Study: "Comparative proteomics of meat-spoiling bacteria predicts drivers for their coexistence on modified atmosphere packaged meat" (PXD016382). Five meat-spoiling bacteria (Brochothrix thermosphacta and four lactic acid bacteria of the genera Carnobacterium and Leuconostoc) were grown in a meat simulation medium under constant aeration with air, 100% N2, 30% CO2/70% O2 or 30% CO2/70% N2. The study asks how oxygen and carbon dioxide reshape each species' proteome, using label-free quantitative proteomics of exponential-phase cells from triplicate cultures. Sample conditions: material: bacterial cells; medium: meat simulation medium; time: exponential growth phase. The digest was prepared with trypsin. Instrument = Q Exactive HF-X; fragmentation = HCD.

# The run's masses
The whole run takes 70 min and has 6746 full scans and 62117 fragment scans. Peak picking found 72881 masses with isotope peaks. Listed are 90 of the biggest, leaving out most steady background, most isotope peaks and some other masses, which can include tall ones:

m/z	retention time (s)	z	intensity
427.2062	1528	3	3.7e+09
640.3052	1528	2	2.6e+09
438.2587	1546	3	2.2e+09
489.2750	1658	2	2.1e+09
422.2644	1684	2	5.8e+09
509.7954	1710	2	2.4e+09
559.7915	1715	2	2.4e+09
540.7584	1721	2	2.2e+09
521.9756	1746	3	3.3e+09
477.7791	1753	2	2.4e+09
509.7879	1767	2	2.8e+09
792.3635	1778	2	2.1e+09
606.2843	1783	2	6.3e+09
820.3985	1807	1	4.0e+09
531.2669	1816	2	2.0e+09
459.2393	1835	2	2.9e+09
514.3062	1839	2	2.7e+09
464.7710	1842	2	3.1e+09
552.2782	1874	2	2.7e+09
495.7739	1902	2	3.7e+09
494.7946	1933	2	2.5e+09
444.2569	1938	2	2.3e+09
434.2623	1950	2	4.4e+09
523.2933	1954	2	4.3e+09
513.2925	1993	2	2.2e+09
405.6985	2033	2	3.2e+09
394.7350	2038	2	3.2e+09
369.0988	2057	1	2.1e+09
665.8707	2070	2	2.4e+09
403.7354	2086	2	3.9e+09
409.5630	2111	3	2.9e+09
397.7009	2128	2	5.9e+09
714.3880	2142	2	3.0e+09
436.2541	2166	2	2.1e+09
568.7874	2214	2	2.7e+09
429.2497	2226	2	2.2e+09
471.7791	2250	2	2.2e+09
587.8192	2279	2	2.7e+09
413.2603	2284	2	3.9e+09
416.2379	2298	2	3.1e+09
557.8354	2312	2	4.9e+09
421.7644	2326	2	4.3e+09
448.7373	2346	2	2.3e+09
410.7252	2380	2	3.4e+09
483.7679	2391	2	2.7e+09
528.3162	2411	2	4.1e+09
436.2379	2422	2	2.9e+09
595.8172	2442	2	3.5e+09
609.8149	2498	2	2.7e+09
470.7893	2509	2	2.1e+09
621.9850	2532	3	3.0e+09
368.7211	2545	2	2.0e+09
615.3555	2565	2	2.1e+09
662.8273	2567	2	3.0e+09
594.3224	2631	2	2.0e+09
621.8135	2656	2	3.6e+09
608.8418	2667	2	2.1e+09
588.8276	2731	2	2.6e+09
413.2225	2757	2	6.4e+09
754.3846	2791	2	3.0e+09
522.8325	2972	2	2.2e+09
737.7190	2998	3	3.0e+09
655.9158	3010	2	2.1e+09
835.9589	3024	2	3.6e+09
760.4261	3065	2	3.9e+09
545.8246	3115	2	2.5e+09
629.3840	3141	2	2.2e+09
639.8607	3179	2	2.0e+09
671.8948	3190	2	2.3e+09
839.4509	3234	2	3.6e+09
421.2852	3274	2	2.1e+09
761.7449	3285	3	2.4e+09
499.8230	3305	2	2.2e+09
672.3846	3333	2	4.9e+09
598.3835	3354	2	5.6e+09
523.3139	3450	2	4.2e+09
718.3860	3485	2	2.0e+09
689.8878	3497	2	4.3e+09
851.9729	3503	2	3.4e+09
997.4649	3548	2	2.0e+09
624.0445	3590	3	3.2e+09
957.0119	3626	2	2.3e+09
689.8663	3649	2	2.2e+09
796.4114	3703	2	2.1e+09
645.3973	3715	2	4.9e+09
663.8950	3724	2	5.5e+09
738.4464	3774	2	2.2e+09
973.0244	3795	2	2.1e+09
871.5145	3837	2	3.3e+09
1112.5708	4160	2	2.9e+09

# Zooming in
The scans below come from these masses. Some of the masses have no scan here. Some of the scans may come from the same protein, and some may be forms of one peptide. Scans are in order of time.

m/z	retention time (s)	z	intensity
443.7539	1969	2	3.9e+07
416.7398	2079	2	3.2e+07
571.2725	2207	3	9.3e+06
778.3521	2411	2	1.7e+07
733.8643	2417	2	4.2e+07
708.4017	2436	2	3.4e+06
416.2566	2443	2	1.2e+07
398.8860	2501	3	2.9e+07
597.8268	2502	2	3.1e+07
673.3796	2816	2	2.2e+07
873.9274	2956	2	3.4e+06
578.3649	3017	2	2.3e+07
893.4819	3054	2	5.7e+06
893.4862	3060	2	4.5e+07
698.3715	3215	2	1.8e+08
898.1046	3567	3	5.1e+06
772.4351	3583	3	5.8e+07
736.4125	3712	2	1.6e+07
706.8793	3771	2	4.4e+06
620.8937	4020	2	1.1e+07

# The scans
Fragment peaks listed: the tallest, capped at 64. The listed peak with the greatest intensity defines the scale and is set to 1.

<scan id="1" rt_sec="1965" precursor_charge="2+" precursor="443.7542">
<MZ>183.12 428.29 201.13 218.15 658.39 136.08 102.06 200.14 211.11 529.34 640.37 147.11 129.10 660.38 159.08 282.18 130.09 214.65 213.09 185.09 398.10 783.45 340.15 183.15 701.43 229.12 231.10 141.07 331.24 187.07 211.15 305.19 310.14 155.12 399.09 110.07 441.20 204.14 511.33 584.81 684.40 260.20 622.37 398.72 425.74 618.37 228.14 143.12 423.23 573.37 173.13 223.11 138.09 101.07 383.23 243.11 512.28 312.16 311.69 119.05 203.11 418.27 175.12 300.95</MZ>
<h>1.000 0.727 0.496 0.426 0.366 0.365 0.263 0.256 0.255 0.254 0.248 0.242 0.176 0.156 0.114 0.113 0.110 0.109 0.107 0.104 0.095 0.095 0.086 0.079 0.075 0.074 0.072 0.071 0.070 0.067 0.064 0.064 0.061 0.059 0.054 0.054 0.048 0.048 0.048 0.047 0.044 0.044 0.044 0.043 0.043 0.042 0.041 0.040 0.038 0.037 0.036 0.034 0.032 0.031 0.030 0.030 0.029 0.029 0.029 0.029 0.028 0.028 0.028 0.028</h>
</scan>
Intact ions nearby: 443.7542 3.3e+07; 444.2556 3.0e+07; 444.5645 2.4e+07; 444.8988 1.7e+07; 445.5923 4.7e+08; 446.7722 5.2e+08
Candidates, best first:
#1 EVETPLAK (0.99)
Labelled peaks: 147.11 = y1 | 218.15 = y2 | 331.24 = y3 | 428.29 = y4 | 214.65 = y4(2+) | 529.34 = y5 | 658.39 = y6 | 229.12 = b2 | 129.10 = y1-H2O | 130.09 = y1-NH3 | 200.14 = y2-H2O | 511.33 = y5-H2O | 640.37 = y6-H2O | 211.11 = b2-H2O | 340.15 = b3-H2O | 102.06 = a1 | 201.13 = a2 | 183.15 = int(PL-CO) | 203.11 = int(ET-CO) | 211.15 = int(PL) | 213.09 = int(ET-H2O) | 231.10 = int(ET) | 282.18 = int(PLA) | 383.23 = int(TPLA)

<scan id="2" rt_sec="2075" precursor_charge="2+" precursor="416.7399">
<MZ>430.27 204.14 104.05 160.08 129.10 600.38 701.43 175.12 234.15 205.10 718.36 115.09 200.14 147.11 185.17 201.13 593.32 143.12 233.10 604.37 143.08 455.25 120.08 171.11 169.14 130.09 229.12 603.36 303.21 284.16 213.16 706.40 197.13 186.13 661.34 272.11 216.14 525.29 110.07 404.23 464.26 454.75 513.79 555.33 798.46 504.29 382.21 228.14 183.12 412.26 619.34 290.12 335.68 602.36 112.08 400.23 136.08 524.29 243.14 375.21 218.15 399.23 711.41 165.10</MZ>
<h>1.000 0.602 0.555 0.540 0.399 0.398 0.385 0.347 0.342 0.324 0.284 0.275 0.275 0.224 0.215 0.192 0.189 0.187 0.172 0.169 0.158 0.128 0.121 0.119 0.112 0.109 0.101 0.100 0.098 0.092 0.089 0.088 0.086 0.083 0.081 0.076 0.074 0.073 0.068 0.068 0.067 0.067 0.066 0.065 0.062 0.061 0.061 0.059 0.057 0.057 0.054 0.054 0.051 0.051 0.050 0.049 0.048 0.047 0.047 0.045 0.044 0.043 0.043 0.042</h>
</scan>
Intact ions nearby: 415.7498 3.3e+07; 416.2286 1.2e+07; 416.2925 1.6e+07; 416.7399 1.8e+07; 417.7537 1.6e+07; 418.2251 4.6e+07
Candidates, best first:
#1 MTGIPVSK (0.99)
Labelled peaks: 147.11 = y1 | 234.15 = y2 | 430.27 = y4 | 600.38 = y6 | 701.43 = y7 | 233.10 = b2 | 290.12 = b3 | 129.10 = y1-H2O | 130.09 = y1-NH3 | 216.14 = y2-H2O | 412.26 = y4-H2O | 272.11 = b3-H2O | 205.10 = a2 | 284.16 = int(PVS) | 104.05 = immonium M

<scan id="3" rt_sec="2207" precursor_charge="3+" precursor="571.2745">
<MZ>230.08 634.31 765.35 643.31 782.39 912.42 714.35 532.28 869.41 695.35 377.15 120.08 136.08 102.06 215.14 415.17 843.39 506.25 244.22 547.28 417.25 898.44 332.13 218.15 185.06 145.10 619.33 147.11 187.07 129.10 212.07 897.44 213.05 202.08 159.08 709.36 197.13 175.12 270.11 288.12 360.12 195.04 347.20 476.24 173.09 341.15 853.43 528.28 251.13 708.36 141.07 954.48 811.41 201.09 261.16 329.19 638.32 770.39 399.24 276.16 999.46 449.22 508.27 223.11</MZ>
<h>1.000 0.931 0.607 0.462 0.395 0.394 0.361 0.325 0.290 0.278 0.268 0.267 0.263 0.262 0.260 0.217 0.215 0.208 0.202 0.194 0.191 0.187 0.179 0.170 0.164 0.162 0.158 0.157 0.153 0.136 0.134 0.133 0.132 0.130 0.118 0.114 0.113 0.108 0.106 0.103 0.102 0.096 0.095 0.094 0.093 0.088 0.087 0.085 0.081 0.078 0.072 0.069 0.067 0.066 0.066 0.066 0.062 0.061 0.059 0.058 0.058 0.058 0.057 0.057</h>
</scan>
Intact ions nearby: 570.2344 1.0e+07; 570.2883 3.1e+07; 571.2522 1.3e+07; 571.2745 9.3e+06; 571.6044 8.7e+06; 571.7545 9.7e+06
Candidates, best first:
#1 RELEDAESSYDLER (0.99)
Labelled peaks: 175.12 = y1 | 417.25 = y3 | 532.28 = y4 | 695.35 = y5 | 869.41 = y7 | 399.24 = b3 | 528.28 = b4 | 643.31 = b5 | 714.35 = b6 | 843.39 = b7 | 765.35 = y6-NH3 | 912.42 = b8-H2O | 999.46 = b9-H2O | 102.06 = immonium E | 136.08 = immonium Y
Likely interfering peptide: GETAYLGGMNK/2 at m/z 570.78, with 147.11 = y1 | 187.07 = b2 | 261.16 = y2 | 288.12 = b3 | 449.22 = y4 | 506.25 = y5 | 619.33 = y6 | 853.43 = y8 | 954.48 = y9

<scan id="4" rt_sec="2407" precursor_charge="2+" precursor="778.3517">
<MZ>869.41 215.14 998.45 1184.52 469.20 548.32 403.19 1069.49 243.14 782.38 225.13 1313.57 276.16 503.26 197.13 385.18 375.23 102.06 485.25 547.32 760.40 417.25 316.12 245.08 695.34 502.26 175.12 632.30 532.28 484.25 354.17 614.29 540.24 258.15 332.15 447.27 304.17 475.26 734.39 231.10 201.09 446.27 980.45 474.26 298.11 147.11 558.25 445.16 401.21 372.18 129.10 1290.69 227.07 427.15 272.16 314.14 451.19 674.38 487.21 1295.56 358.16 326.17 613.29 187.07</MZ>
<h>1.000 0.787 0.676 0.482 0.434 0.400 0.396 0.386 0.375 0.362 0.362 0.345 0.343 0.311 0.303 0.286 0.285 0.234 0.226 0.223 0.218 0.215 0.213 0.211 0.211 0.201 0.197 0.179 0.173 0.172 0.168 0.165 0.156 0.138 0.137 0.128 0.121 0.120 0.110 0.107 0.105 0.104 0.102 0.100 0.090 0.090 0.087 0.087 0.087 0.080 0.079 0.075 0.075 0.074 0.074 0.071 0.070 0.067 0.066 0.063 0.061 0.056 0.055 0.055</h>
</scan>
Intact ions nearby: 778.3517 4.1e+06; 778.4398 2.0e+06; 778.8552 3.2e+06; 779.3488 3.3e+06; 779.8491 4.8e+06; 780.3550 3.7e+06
Compared with scan 3, the neutral mass is about 156.11 Da lighter. Shared peaks include that scan's y1, y3, y4, y5 and y7. Moved by the same mass: scan 3's b3 to 243.14 (b2 here), b5 to 487.21 (b4 here), b6 to 558.25 (b5 here).
Candidates, best first:
#1 ELEDAESSYDLER (0.99)
Labelled peaks: 175.12 = y1 | 304.17 = y2 | 417.25 = y3 | 532.28 = y4 | 695.34 = y5 | 782.38 = y6 | 869.41 = y7 | 998.45 = y8 | 1069.49 = y9 | 1184.52 = y10 | 1313.57 = y11 | 243.14 = b2 | 372.18 = b3 | 487.21 = b4 | 558.25 = b5 | 980.45 = y8-H2O | 1295.56 = y11-H2O | 225.13 = b2-H2O | 354.17 = b3-H2O | 469.20 = b4-H2O | 540.24 = b5-H2O | 102.06 = a1 | 215.14 = a2 | 187.07 = int(DA) | 201.09 = int(AE) | 227.07 = int(ED-H2O) | 245.08 = int(ED) | 298.11 = int(EDA-H2O) | 316.12 = int(EDA) | 358.16 = int(LED) | 445.16 = int(EDAE)

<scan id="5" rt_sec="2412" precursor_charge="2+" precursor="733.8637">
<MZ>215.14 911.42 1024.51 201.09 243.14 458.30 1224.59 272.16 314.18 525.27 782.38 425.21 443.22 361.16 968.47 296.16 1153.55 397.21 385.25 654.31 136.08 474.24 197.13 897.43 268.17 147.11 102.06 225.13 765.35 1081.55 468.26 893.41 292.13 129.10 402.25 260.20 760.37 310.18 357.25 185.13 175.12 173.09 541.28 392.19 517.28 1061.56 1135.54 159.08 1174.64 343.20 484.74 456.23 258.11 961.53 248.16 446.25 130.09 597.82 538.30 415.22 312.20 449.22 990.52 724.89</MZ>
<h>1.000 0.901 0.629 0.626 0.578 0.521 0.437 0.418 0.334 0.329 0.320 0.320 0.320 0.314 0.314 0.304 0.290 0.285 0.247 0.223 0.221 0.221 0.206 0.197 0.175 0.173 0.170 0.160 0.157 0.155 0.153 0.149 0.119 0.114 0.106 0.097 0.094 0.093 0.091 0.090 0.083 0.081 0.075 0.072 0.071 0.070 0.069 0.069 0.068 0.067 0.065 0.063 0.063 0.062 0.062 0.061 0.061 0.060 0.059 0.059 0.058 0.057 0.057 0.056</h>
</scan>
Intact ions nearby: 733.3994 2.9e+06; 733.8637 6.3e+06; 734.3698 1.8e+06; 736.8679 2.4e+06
Candidates, best first:
#1 ELAEIEQEGASYK (0.99)
Labelled peaks: 147.11 = y1 | 310.18 = y2 | 397.21 = y3 | 525.27 = y5 | 654.31 = y6 | 782.38 = y7 | 911.42 = y8 | 1024.51 = y9 | 1153.55 = y10 | 1224.59 = y11 | 243.14 = b2 | 314.18 = b3 | 443.22 = b4 | 129.10 = y1-H2O | 130.09 = y1-NH3 | 765.35 = y7-NH3 | 893.41 = y8-H2O | 1135.54 = y10-H2O | 225.13 = b2-H2O | 296.16 = b3-H2O | 425.21 = b4-H2O | 538.30 = b5-H2O | 102.06 = a1 | 215.14 = a2 | 415.22 = a4 | 159.08 = int(AS) | 173.09 = int(AE-CO) | 185.13 = int(LA) | 201.09 = int(AE) | 258.11 = int(EQ) | 136.08 = immonium Y

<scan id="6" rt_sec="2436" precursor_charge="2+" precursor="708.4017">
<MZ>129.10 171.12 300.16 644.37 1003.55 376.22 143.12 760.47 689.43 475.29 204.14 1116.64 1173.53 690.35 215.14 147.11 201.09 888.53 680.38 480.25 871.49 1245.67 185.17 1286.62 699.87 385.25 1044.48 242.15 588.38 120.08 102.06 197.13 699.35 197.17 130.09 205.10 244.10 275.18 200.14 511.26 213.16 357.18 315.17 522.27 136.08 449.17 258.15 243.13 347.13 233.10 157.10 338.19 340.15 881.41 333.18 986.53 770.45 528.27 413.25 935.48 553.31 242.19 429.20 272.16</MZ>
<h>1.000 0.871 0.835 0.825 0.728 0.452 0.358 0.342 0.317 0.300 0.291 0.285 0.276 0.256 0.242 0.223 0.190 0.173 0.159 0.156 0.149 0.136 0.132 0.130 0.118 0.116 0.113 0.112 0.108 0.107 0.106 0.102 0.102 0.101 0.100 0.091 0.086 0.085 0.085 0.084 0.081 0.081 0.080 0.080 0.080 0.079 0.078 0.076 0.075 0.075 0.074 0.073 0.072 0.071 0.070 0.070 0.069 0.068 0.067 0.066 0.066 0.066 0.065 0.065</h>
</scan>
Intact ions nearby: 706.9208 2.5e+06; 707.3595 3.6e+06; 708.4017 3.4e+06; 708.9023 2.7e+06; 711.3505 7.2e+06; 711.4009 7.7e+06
Candidates, best first:
#1 VAEIDQATIVTQK (0.99)
Labelled peaks: 147.11 = y1 | 275.18 = y2 | 376.22 = y3 | 475.29 = y4 | 588.38 = y5 | 689.43 = y6 | 760.47 = y7 | 888.53 = y8 | 1003.55 = y9 | 1116.64 = y10 | 1245.67 = y11 | 171.12 = b2 | 300.16 = b3 | 413.25 = b4 | 528.27 = b5 | 129.10 = y1-H2O | 130.09 = y1-NH3 | 258.15 = y2-NH3 | 871.49 = y8-NH3 | 986.53 = y9-NH3 | 143.12 = a2 | 272.16 = a3 | 385.25 = a4 | 185.17 = int(IV-CO) | 197.13 = int(TI-H2O) | 201.09 = int(AE) | 213.16 = int(IV) | 215.14 = int(TI) | 244.10 = int(DQ) | 357.18 = int(IDQ) | 429.20 = int(AEID) | 102.06 = immonium E

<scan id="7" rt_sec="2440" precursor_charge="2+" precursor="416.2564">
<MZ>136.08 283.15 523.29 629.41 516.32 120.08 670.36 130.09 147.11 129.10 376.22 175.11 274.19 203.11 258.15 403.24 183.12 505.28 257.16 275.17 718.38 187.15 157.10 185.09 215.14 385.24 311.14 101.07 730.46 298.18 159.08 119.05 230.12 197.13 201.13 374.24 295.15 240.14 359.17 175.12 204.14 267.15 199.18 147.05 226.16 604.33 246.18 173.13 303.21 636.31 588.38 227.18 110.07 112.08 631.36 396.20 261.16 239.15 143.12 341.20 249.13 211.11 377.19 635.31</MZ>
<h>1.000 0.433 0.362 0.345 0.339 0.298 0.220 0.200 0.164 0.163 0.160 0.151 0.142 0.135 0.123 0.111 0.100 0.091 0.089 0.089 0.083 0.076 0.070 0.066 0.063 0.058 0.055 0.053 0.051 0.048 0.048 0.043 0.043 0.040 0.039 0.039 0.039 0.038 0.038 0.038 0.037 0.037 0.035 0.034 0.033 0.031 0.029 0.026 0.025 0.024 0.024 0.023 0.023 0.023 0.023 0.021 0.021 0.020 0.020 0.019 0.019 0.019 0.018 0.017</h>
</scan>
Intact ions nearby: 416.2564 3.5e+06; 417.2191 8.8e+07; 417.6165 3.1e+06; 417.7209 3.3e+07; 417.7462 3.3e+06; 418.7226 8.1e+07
Candidates, best first:
#1 TTILEVR (0.98)
Labelled peaks: 175.12 = y1 | 274.19 = y2 | 403.24 = y3 | 516.32 = y4 | 629.41 = y5 | 730.46 = y6 | 203.11 = b2 | 257.16 = y2-NH3 | 185.09 = b2-H2O | 298.18 = b3-H2O | 175.11 = a2

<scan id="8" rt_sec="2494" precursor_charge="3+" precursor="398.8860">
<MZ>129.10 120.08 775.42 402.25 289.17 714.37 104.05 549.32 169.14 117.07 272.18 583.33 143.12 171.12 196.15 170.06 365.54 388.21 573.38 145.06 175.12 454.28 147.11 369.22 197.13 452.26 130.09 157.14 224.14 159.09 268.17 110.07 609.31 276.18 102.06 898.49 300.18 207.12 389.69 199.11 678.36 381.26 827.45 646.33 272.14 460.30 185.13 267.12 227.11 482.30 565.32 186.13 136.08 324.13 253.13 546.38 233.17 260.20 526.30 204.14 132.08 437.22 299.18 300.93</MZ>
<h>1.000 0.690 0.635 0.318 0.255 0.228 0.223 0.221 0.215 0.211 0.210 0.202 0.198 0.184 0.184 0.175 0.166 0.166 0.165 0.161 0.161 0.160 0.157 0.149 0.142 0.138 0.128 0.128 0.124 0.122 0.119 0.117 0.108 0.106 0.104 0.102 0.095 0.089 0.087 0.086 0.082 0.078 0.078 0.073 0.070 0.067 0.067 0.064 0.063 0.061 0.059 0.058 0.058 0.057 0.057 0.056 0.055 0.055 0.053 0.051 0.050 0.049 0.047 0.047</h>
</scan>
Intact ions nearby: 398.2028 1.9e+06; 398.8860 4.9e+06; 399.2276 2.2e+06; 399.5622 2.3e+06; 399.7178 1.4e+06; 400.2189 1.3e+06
Candidates, best first:
#1 GSFKPEFLNR (0.99)
Labelled peaks: 175.12 = y1 | 289.17 = y2 | 402.25 = y3 | 549.32 = y4 | 678.36 = y5 | 775.42 = y6 | 388.21 = y6(2+) | 452.26 = y7(2+) | 145.06 = b2 | 646.33 = b6 | 272.14 = y2-NH3 | 117.07 = a2 | 102.06 = immonium E | 120.08 = immonium F
Likely interfering peptide: TPVAIMEGHLK/3 at m/z 399.23, with 147.11 = y1 | 199.11 = b2 | 260.20 = y2 | 369.22 = b4 | 454.28 = y4 | 482.30 = b5 | 583.33 = y5 | 714.37 = y6 | 827.45 = y7 | 898.49 = y8

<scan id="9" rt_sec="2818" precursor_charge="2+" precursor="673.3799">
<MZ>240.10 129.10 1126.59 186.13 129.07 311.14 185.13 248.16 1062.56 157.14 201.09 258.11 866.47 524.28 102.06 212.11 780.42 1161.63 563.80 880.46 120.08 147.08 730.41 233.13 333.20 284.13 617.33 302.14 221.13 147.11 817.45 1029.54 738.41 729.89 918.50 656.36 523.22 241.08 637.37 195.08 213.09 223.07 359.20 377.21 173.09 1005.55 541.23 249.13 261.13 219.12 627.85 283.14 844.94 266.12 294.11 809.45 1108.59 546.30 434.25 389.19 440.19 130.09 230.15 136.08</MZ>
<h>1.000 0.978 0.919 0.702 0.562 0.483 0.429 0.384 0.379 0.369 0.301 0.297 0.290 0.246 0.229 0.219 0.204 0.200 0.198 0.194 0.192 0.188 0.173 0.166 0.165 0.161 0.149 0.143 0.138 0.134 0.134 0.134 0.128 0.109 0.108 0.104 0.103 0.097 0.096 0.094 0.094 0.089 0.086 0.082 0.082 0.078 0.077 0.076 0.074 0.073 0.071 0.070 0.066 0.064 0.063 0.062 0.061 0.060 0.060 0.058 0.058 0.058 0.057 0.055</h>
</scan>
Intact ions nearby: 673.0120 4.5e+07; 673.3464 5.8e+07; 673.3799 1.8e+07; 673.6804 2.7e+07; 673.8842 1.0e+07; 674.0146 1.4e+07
Candidates, best first:
#1 AIVGSTSLAEIER (0.99)
Labelled peaks: 546.30 = y4 | 617.33 = y5 | 817.45 = y7 | 918.50 = y8 | 1062.56 = y10 | 1161.63 = y11 | 185.13 = b2 | 157.14 = a2 | 102.06 = immonium E
Likely interfering peptide: EQAETFGKPYGATIFETK/3 at m/z 673.01, with 147.11 = y1 | 248.16 = y2 | 258.11 = b2 | 377.21 = y3 | 524.28 = y4 | 637.37 = y5 | 738.41 = y6 | 809.45 = y7 | 866.47 = y8 | 1029.54 = y9 | 1126.59 = y10

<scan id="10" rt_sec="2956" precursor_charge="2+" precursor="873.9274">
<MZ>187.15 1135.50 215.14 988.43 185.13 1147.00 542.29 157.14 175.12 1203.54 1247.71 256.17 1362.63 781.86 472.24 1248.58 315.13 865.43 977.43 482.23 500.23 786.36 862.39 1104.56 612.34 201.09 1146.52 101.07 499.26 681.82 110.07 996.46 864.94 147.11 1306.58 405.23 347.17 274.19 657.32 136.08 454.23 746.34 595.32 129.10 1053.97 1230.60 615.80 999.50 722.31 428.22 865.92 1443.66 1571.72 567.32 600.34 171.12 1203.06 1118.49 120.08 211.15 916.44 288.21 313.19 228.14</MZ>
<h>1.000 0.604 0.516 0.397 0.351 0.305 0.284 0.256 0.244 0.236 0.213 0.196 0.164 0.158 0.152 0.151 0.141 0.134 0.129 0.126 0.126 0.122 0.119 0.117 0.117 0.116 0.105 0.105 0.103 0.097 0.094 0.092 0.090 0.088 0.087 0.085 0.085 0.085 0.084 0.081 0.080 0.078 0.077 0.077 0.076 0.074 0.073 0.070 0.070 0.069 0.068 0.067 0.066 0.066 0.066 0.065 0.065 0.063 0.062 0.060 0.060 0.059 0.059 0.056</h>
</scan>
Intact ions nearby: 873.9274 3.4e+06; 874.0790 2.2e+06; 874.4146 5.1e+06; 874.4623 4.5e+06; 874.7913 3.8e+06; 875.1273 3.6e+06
Candidates, best first:
#1 ALAENLFDSEDHMVR (0.90)
Labelled peaks: 175.12 = y1 | 274.19 = y2 | 405.23 = y3 | 542.29 = y4 | 657.32 = y5 | 786.36 = y6 | 988.43 = y8 | 1135.50 = y9 | 1248.58 = y10 | 1362.63 = y11 | 681.82 = y11(2+) | 746.34 = y12(2+) | 781.86 = y13(2+) | 185.13 = b2 | 256.17 = b3 | 499.26 = b5 | 612.34 = b6 | 482.23 = b5-NH3 | 595.32 = b6-NH3 | 157.14 = a2 | 201.09 = int(AE) | 228.14 = int(NL) | 315.13 = int(AEN) | 428.22 = int(LAEN) | 110.07 = immonium H | 120.08 = immonium F

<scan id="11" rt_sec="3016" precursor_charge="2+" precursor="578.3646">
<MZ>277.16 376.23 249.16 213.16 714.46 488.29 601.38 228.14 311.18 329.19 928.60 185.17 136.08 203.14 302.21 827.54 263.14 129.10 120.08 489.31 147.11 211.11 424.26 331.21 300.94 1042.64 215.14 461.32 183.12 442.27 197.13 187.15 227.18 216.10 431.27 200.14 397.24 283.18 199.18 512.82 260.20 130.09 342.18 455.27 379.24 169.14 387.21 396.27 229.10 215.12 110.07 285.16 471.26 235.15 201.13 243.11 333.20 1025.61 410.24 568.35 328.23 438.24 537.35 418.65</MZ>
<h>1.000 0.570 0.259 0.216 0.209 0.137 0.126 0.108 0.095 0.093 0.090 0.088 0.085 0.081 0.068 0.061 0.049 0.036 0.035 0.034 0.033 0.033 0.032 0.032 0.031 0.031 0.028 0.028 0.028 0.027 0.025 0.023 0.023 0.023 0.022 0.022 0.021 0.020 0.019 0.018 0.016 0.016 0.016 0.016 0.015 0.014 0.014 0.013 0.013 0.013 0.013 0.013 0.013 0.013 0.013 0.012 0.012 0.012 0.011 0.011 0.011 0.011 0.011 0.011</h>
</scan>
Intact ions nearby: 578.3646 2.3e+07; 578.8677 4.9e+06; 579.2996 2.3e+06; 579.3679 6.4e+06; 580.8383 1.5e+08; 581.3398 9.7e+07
Candidates, best first:
#1 INTILIGGNLK (0.99)
Labelled peaks: 147.11 = y1 | 260.20 = y2 | 431.27 = y4 | 488.29 = y5 | 601.38 = y6 | 714.46 = y7 | 827.54 = y8 | 928.60 = y9 | 1042.64 = y10 | 228.14 = b2 | 329.19 = b3 | 442.27 = b4 | 129.10 = y1-H2O | 130.09 = y1-NH3 | 471.26 = y5-NH3 | 1025.61 = y10-NH3 | 512.82 = y10-H2O(2+) | 211.11 = b2-NH3 | 311.18 = b3-H2O | 424.26 = b4-H2O | 537.35 = b5-H2O | 200.14 = a2 | 229.10 = int(GGN) | 285.16 = int(GNL) | 328.23 = int(TIL) | 342.18 = int(IGGN)

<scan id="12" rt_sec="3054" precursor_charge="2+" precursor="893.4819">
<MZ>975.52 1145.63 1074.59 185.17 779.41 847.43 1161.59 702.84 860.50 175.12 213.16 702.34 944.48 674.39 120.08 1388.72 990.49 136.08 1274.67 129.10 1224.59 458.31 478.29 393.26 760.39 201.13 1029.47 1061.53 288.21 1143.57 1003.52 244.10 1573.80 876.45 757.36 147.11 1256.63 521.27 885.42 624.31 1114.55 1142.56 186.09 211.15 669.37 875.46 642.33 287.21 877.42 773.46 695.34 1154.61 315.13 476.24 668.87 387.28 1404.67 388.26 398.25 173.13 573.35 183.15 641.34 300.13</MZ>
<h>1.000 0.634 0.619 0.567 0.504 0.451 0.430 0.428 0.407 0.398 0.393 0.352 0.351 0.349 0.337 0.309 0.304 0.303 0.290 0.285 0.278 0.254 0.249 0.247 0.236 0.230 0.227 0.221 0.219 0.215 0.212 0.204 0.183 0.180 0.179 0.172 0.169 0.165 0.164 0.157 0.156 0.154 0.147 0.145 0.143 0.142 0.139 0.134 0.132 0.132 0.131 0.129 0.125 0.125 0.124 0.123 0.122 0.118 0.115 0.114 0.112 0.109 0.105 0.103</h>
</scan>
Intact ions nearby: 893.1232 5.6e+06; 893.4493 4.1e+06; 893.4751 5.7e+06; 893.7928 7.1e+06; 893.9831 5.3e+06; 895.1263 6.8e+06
Candidates, best first:
#1 VIGQNEAVDSVTDAVIR (0.99)
Labelled peaks: 175.12 = y1 | 288.21 = y2 | 387.28 = y3 | 458.31 = y4 | 573.35 = y5 | 674.39 = y6 | 773.46 = y7 | 860.50 = y8 | 975.52 = y9 | 1074.59 = y10 | 1145.63 = y11 | 1274.67 = y12 | 1388.72 = y13 | 1573.80 = y15 | 213.16 = b2 | 398.25 = b4 | 641.34 = b6 | 624.31 = b6-NH3 | 695.34 = b7-NH3 | 185.17 = a2 | 173.13 = int(VT-CO) | 186.09 = int(GQ) | 201.13 = int(VT) | 244.10 = int(NE) | 300.13 = int(GQN) | 315.13 = int(NEA)
Likely interfering peptide: RNEELDQSGINFIGTGVSGGEEGALK/3 at m/z 893.12, with 147.11 = y1 | 388.26 = y4 | 642.33 = b5 | 757.36 = b6 | 760.39 = y8 | 847.43 = y9 | 885.42 = b7 | 1003.52 = y11 | 1029.47 = b9 | 1142.56 = b10 | 1161.59 = y13

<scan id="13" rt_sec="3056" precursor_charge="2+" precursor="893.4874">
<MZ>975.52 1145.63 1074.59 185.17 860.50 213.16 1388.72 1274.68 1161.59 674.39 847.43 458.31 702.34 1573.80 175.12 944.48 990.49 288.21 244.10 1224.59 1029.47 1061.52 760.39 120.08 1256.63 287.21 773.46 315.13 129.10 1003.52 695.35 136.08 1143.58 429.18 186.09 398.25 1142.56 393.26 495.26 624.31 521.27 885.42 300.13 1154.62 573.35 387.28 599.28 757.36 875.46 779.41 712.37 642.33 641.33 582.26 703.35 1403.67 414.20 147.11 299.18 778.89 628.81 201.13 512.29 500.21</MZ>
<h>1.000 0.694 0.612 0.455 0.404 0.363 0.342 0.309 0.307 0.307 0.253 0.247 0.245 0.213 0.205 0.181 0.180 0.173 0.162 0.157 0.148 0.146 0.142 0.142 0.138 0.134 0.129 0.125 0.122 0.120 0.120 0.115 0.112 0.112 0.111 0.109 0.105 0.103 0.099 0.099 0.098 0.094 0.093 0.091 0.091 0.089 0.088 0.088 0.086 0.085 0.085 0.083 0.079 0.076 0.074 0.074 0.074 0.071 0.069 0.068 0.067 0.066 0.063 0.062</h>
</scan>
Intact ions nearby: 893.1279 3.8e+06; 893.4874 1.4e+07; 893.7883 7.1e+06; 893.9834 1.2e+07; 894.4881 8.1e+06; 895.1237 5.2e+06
Same precursor as scan 12 and at about the same time. Recurring here: that scan's y7, y8, y9, y10, y11, y12, y13 and y15.
Candidates, best first:
#1 VIGQNEAVDSVTDAVIR (0.99)
Labelled peaks: 175.12 = y1 | 288.21 = y2 | 387.28 = y3 | 458.31 = y4 | 573.35 = y5 | 674.39 = y6 | 773.46 = y7 | 860.50 = y8 | 975.52 = y9 | 1074.59 = y10 | 1145.63 = y11 | 1274.68 = y12 | 1388.72 = y13 | 1573.80 = y15 | 213.16 = b2 | 398.25 = b4 | 512.29 = b5 | 641.33 = b6 | 712.37 = b7 | 778.89 = y15-NH3(2+) | 495.26 = b5-NH3 | 624.31 = b6-NH3 | 695.35 = b7-NH3 | 185.17 = a2 | 186.09 = int(GQ) | 201.13 = int(VT) | 244.10 = int(NE) | 299.18 = int(IGQ) | 300.13 = int(GQN) | 315.13 = int(NEA) | 414.20 = int(NEAV) | 429.18 = int(GQNE)
Likely interfering peptide: RNEELDQSGINFIGTGVSGGEEGALK/3 at m/z 893.12, with 147.11 = y1 | 642.33 = b5 | 757.36 = b6 | 760.39 = y8 | 847.43 = y9 | 885.42 = b7 | 1003.52 = y11 | 1029.47 = b9 | 1142.56 = b10 | 1161.59 = y13 | 1403.67 = b12

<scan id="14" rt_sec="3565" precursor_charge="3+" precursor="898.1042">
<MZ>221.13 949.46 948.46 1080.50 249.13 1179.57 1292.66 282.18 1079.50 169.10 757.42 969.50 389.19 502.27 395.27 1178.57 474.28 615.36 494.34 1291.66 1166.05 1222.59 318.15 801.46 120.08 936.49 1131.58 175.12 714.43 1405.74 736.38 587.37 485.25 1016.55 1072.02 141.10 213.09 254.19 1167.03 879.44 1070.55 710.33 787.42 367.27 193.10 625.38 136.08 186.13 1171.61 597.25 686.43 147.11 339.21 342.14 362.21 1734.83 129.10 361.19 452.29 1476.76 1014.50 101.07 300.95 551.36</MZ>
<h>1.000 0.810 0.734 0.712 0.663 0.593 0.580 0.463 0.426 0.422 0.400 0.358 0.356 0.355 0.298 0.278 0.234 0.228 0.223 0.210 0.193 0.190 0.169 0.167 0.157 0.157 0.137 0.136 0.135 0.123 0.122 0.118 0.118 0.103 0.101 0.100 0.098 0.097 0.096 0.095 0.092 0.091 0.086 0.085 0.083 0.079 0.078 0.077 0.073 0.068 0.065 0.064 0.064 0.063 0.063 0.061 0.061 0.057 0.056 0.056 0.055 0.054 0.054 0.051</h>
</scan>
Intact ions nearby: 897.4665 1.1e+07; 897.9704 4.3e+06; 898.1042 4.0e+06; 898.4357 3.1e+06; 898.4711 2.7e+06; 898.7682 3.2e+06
Candidates, best first:
#1 TFLGMN[+0.9840]GVHPDFGFTTPDPEEAALK (0.85)
Labelled peaks: 147.11 = y1 | 757.42 = y7 | 969.50 = y9 | 485.25 = y9(2+) | 1070.55 = y10 | 1171.61 = y11 | 1734.83 = y16 | 1014.50 = y19(2+) | 1072.02 = y20(2+) | 1166.05 = y22(2+) | 1222.59 = y23(2+) | 249.13 = b2 | 362.21 = b3 | 129.10 = y1-H2O | 221.13 = a2 | 342.14 = int(DPE) | 120.08 = immonium F

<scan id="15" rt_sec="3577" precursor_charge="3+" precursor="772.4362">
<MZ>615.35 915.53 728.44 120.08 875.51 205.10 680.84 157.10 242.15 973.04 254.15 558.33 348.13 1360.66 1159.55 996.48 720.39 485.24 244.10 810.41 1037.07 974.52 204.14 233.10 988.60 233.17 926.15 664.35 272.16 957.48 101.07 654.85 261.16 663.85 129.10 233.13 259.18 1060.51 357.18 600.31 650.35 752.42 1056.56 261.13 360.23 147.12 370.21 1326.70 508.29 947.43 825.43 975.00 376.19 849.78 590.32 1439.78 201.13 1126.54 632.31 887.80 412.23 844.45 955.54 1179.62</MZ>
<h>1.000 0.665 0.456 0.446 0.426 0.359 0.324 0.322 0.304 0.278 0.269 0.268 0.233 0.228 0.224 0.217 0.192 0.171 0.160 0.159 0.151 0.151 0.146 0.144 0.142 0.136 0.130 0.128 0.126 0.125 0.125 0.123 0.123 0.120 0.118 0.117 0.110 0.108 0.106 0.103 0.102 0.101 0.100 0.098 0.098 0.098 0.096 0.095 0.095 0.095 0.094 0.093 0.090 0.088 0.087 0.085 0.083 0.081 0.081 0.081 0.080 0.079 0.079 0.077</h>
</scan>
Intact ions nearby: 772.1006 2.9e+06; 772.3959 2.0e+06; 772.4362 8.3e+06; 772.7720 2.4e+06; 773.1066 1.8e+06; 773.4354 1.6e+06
Candidates, best first:
#1 AGLQDPSRPLGSFLFLGPTGVGK with an M+1 precursor (0.99)
Labelled peaks: 147.12 = y1 | 204.14 = y2 | 360.23 = y4 | 558.33 = y6 | 615.35 = y7 | 728.44 = y8 | 875.51 = y9 | 988.60 = y10 | 915.53 = y18(2+) | 973.04 = y19(2+) | 1037.07 = y20(2+) | 242.15 = b3 | 370.21 = b4 | 485.24 = b5 | 825.43 = b8 | 1179.62 = b12 | 590.32 = b12(2+) | 1326.70 = b13 | 663.85 = b13(2+) | 1439.78 = b14 | 720.39 = b14(2+) | 129.10 = y1-H2O | 654.85 = b13-H2O(2+) | 101.07 = a2 | 157.10 = int(GV) | 233.17 = int(FL-CO) | 244.10 = int(QD) | 261.16 = int(FL) | 357.18 = int(LQD) | 412.23 = int(PTGVG) | 120.08 = immonium F | 664.35 = b13(2+) M+1

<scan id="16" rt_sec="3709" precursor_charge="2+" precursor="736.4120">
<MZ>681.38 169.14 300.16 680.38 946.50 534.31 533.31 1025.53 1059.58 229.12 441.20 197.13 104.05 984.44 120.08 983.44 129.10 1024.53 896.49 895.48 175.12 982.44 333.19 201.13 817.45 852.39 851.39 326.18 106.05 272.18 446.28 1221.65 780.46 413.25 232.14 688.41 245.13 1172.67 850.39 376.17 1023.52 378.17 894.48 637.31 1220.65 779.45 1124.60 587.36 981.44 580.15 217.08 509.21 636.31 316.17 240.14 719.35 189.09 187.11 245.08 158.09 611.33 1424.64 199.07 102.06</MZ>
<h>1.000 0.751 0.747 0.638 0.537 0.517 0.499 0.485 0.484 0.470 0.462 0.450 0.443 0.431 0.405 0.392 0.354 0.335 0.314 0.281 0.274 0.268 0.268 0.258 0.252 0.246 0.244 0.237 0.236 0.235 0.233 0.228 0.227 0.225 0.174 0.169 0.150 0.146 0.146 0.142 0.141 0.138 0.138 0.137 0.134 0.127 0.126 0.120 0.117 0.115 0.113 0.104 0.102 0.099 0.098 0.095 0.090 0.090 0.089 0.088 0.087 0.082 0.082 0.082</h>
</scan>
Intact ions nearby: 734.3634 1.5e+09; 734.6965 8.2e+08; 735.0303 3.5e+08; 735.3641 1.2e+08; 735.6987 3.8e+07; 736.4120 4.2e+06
Candidates, best first:
#1 DLALLEETGELIR (0.99)
Labelled peaks: 175.12 = y1 | 587.36 = y5 | 688.41 = y6 | 817.45 = y7 | 946.50 = y8 | 1059.58 = y9 | 1172.67 = y10 | 229.12 = b2 | 300.16 = b3 | 413.25 = b4 | 158.09 = y1-NH3 | 201.13 = a2 | 102.06 = immonium E

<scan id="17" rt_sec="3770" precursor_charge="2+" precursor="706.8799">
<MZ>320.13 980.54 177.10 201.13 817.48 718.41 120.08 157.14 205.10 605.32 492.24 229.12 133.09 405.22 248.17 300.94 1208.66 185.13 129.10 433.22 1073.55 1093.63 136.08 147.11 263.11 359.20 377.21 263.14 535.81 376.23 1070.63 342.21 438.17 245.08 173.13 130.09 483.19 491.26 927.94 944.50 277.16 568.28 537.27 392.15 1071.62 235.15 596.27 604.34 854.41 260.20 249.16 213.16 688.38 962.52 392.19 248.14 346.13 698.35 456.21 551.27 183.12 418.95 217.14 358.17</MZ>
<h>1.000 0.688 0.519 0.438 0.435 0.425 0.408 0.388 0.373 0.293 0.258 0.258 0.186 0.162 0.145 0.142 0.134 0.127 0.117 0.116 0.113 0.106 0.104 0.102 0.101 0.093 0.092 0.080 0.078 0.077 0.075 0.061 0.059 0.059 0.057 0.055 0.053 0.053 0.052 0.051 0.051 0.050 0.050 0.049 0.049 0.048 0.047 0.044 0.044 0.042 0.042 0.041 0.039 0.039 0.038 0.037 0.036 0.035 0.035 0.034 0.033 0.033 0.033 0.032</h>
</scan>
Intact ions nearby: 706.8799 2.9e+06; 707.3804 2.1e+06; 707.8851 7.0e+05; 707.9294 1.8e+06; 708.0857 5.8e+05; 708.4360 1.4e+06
Candidates, best first:
#1 GFDIYVLLDETK (0.99)
Labelled peaks: 147.11 = y1 | 248.17 = y2 | 377.21 = y3 | 492.24 = y4 | 605.32 = y5 | 718.41 = y6 | 817.48 = y7 | 980.54 = y8 | 1093.63 = y9 | 1208.66 = y10 | 205.10 = b2 | 320.13 = b3 | 433.22 = b4 | 596.27 = b5 | 129.10 = y1-H2O | 130.09 = y1-NH3 | 359.20 = y3-H2O | 177.10 = a2 | 405.22 = a4 | 568.28 = a5 | 201.13 = int(DI-CO) | 213.16 = int(VL) | 229.12 = int(DI) | 235.15 = int(YV-CO) | 245.08 = int(DE) | 249.16 = int(IY-CO) | 263.11 = int(FD) | 263.14 = int(YV) | 277.16 = int(IY) | 342.21 = int(LLD) | 346.13 = int(DET) | 358.17 = int(LDE) | 376.23 = int(IYV) | 491.26 = int(DIYV) | 120.08 = immonium F | 136.08 = immonium Y

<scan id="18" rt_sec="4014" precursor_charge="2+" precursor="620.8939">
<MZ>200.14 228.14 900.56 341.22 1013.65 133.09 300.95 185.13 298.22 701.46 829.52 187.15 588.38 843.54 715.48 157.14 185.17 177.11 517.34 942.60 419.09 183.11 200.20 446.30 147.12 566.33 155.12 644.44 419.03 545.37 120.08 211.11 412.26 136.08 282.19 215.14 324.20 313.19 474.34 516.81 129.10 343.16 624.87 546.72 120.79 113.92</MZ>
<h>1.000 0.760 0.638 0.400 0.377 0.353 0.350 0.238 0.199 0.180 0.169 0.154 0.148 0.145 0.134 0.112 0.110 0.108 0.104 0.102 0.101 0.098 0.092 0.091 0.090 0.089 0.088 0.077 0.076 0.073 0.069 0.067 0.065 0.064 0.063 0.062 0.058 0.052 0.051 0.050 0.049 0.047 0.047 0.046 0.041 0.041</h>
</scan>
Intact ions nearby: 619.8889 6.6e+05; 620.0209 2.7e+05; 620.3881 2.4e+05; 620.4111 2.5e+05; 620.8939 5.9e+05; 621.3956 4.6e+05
Candidates, best first:
#1 NLIAQLAASLVK (0.99)
Labelled peaks: 147.12 = y1 | 446.30 = y4 | 517.34 = y5 | 588.38 = y6 | 701.46 = y7 | 829.52 = y8 | 900.56 = y9 | 1013.65 = y10 | 228.14 = b2 | 341.22 = b3 | 412.26 = b4 | 129.10 = y1-H2O | 211.11 = b2-NH3 | 324.20 = b3-NH3 | 200.14 = a2 | 313.19 = int(IAQ)
Likely interfering peptide: LALVQAVATILK/2 at m/z 620.41, with 185.13 = b2 | 298.22 = b3 | 474.34 = y4 | 545.37 = y5 | 644.44 = y6 | 715.48 = y7 | 843.54 = y8 | 942.60 = y9

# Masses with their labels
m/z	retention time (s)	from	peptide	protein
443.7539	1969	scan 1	EVETPLAK	clpB
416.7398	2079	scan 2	MTGIPVSK	clpB
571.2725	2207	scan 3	RELEDAESSYDLER	clpB
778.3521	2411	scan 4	ELEDAESSYDLER	clpB
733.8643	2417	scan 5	ELAEIEQEGASYK	clpB
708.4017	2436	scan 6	VAEIDQATIVTQK	DeoR/GlpR family DNA-binding transcription regulator (A0A2R7ZZK6)
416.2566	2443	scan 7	TTILEVR	DeoR/GlpR family DNA-binding transcription regulator (A0A2R7ZZK6)
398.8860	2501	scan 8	GSFKPEFLNR	clpB
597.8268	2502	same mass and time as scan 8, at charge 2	GSFKPEFLNR	clpB
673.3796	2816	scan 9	AIVGSTSLAEIER	DeoR/GlpR family DNA-binding transcription regulator (A0A2R7ZZK6)
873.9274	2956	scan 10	ALAENLFDSEDHMVR	clpB
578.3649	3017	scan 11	INTILIGGNLK	DeoR/GlpR family DNA-binding transcription regulator (A0A2R7ZZK6)
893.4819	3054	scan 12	VIGQNEAVDSVTDAVIR	clpB
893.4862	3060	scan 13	VIGQNEAVDSVTDAVIR	clpB
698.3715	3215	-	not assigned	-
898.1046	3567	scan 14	TFLGMN[+0.9840]GVHPDFGFTTPDPEEAALK	DeoR/GlpR family DNA-binding transcription regulator (A0A2R7ZZK6)
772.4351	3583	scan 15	AGLQDPSRPLGSFLFLGPTGVGK with an M+1 precursor	clpB
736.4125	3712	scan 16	DLALLEETGELIR	DeoR/GlpR family DNA-binding transcription regulator (A0A2R7ZZK6)
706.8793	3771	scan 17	GFDIYVLLDETK	DeoR/GlpR family DNA-binding transcription regulator (A0A2R7ZZK6)
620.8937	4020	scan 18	NLIAQLAASLVK	DeoR/GlpR family DNA-binding transcription regulator (A0A2R7ZZK6)

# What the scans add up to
- Scans 1, 2, 3, 4, 5, 8, 10, 12, 13 and 15: 9 peptides of Chaperone protein ClpB (clpB, A0A5F0MCG8). These scans cover residues 486-499, 514-526, 549-556, 576-592, 595-617, 623-637, 755-764 and 832-839 of its 877 residues.
- Scans 6, 7, 9, 11, 14, 16, 17 and 18: 8 peptides of DeoR/GlpR family DNA-binding transcription regulator (CKN69_07605, A0A2R7ZZK6). These scans cover residues 39-51, 80-91, 134-144, 149-161, 167-191, 198-209, 218-230 and 243-249 of its 250 residues.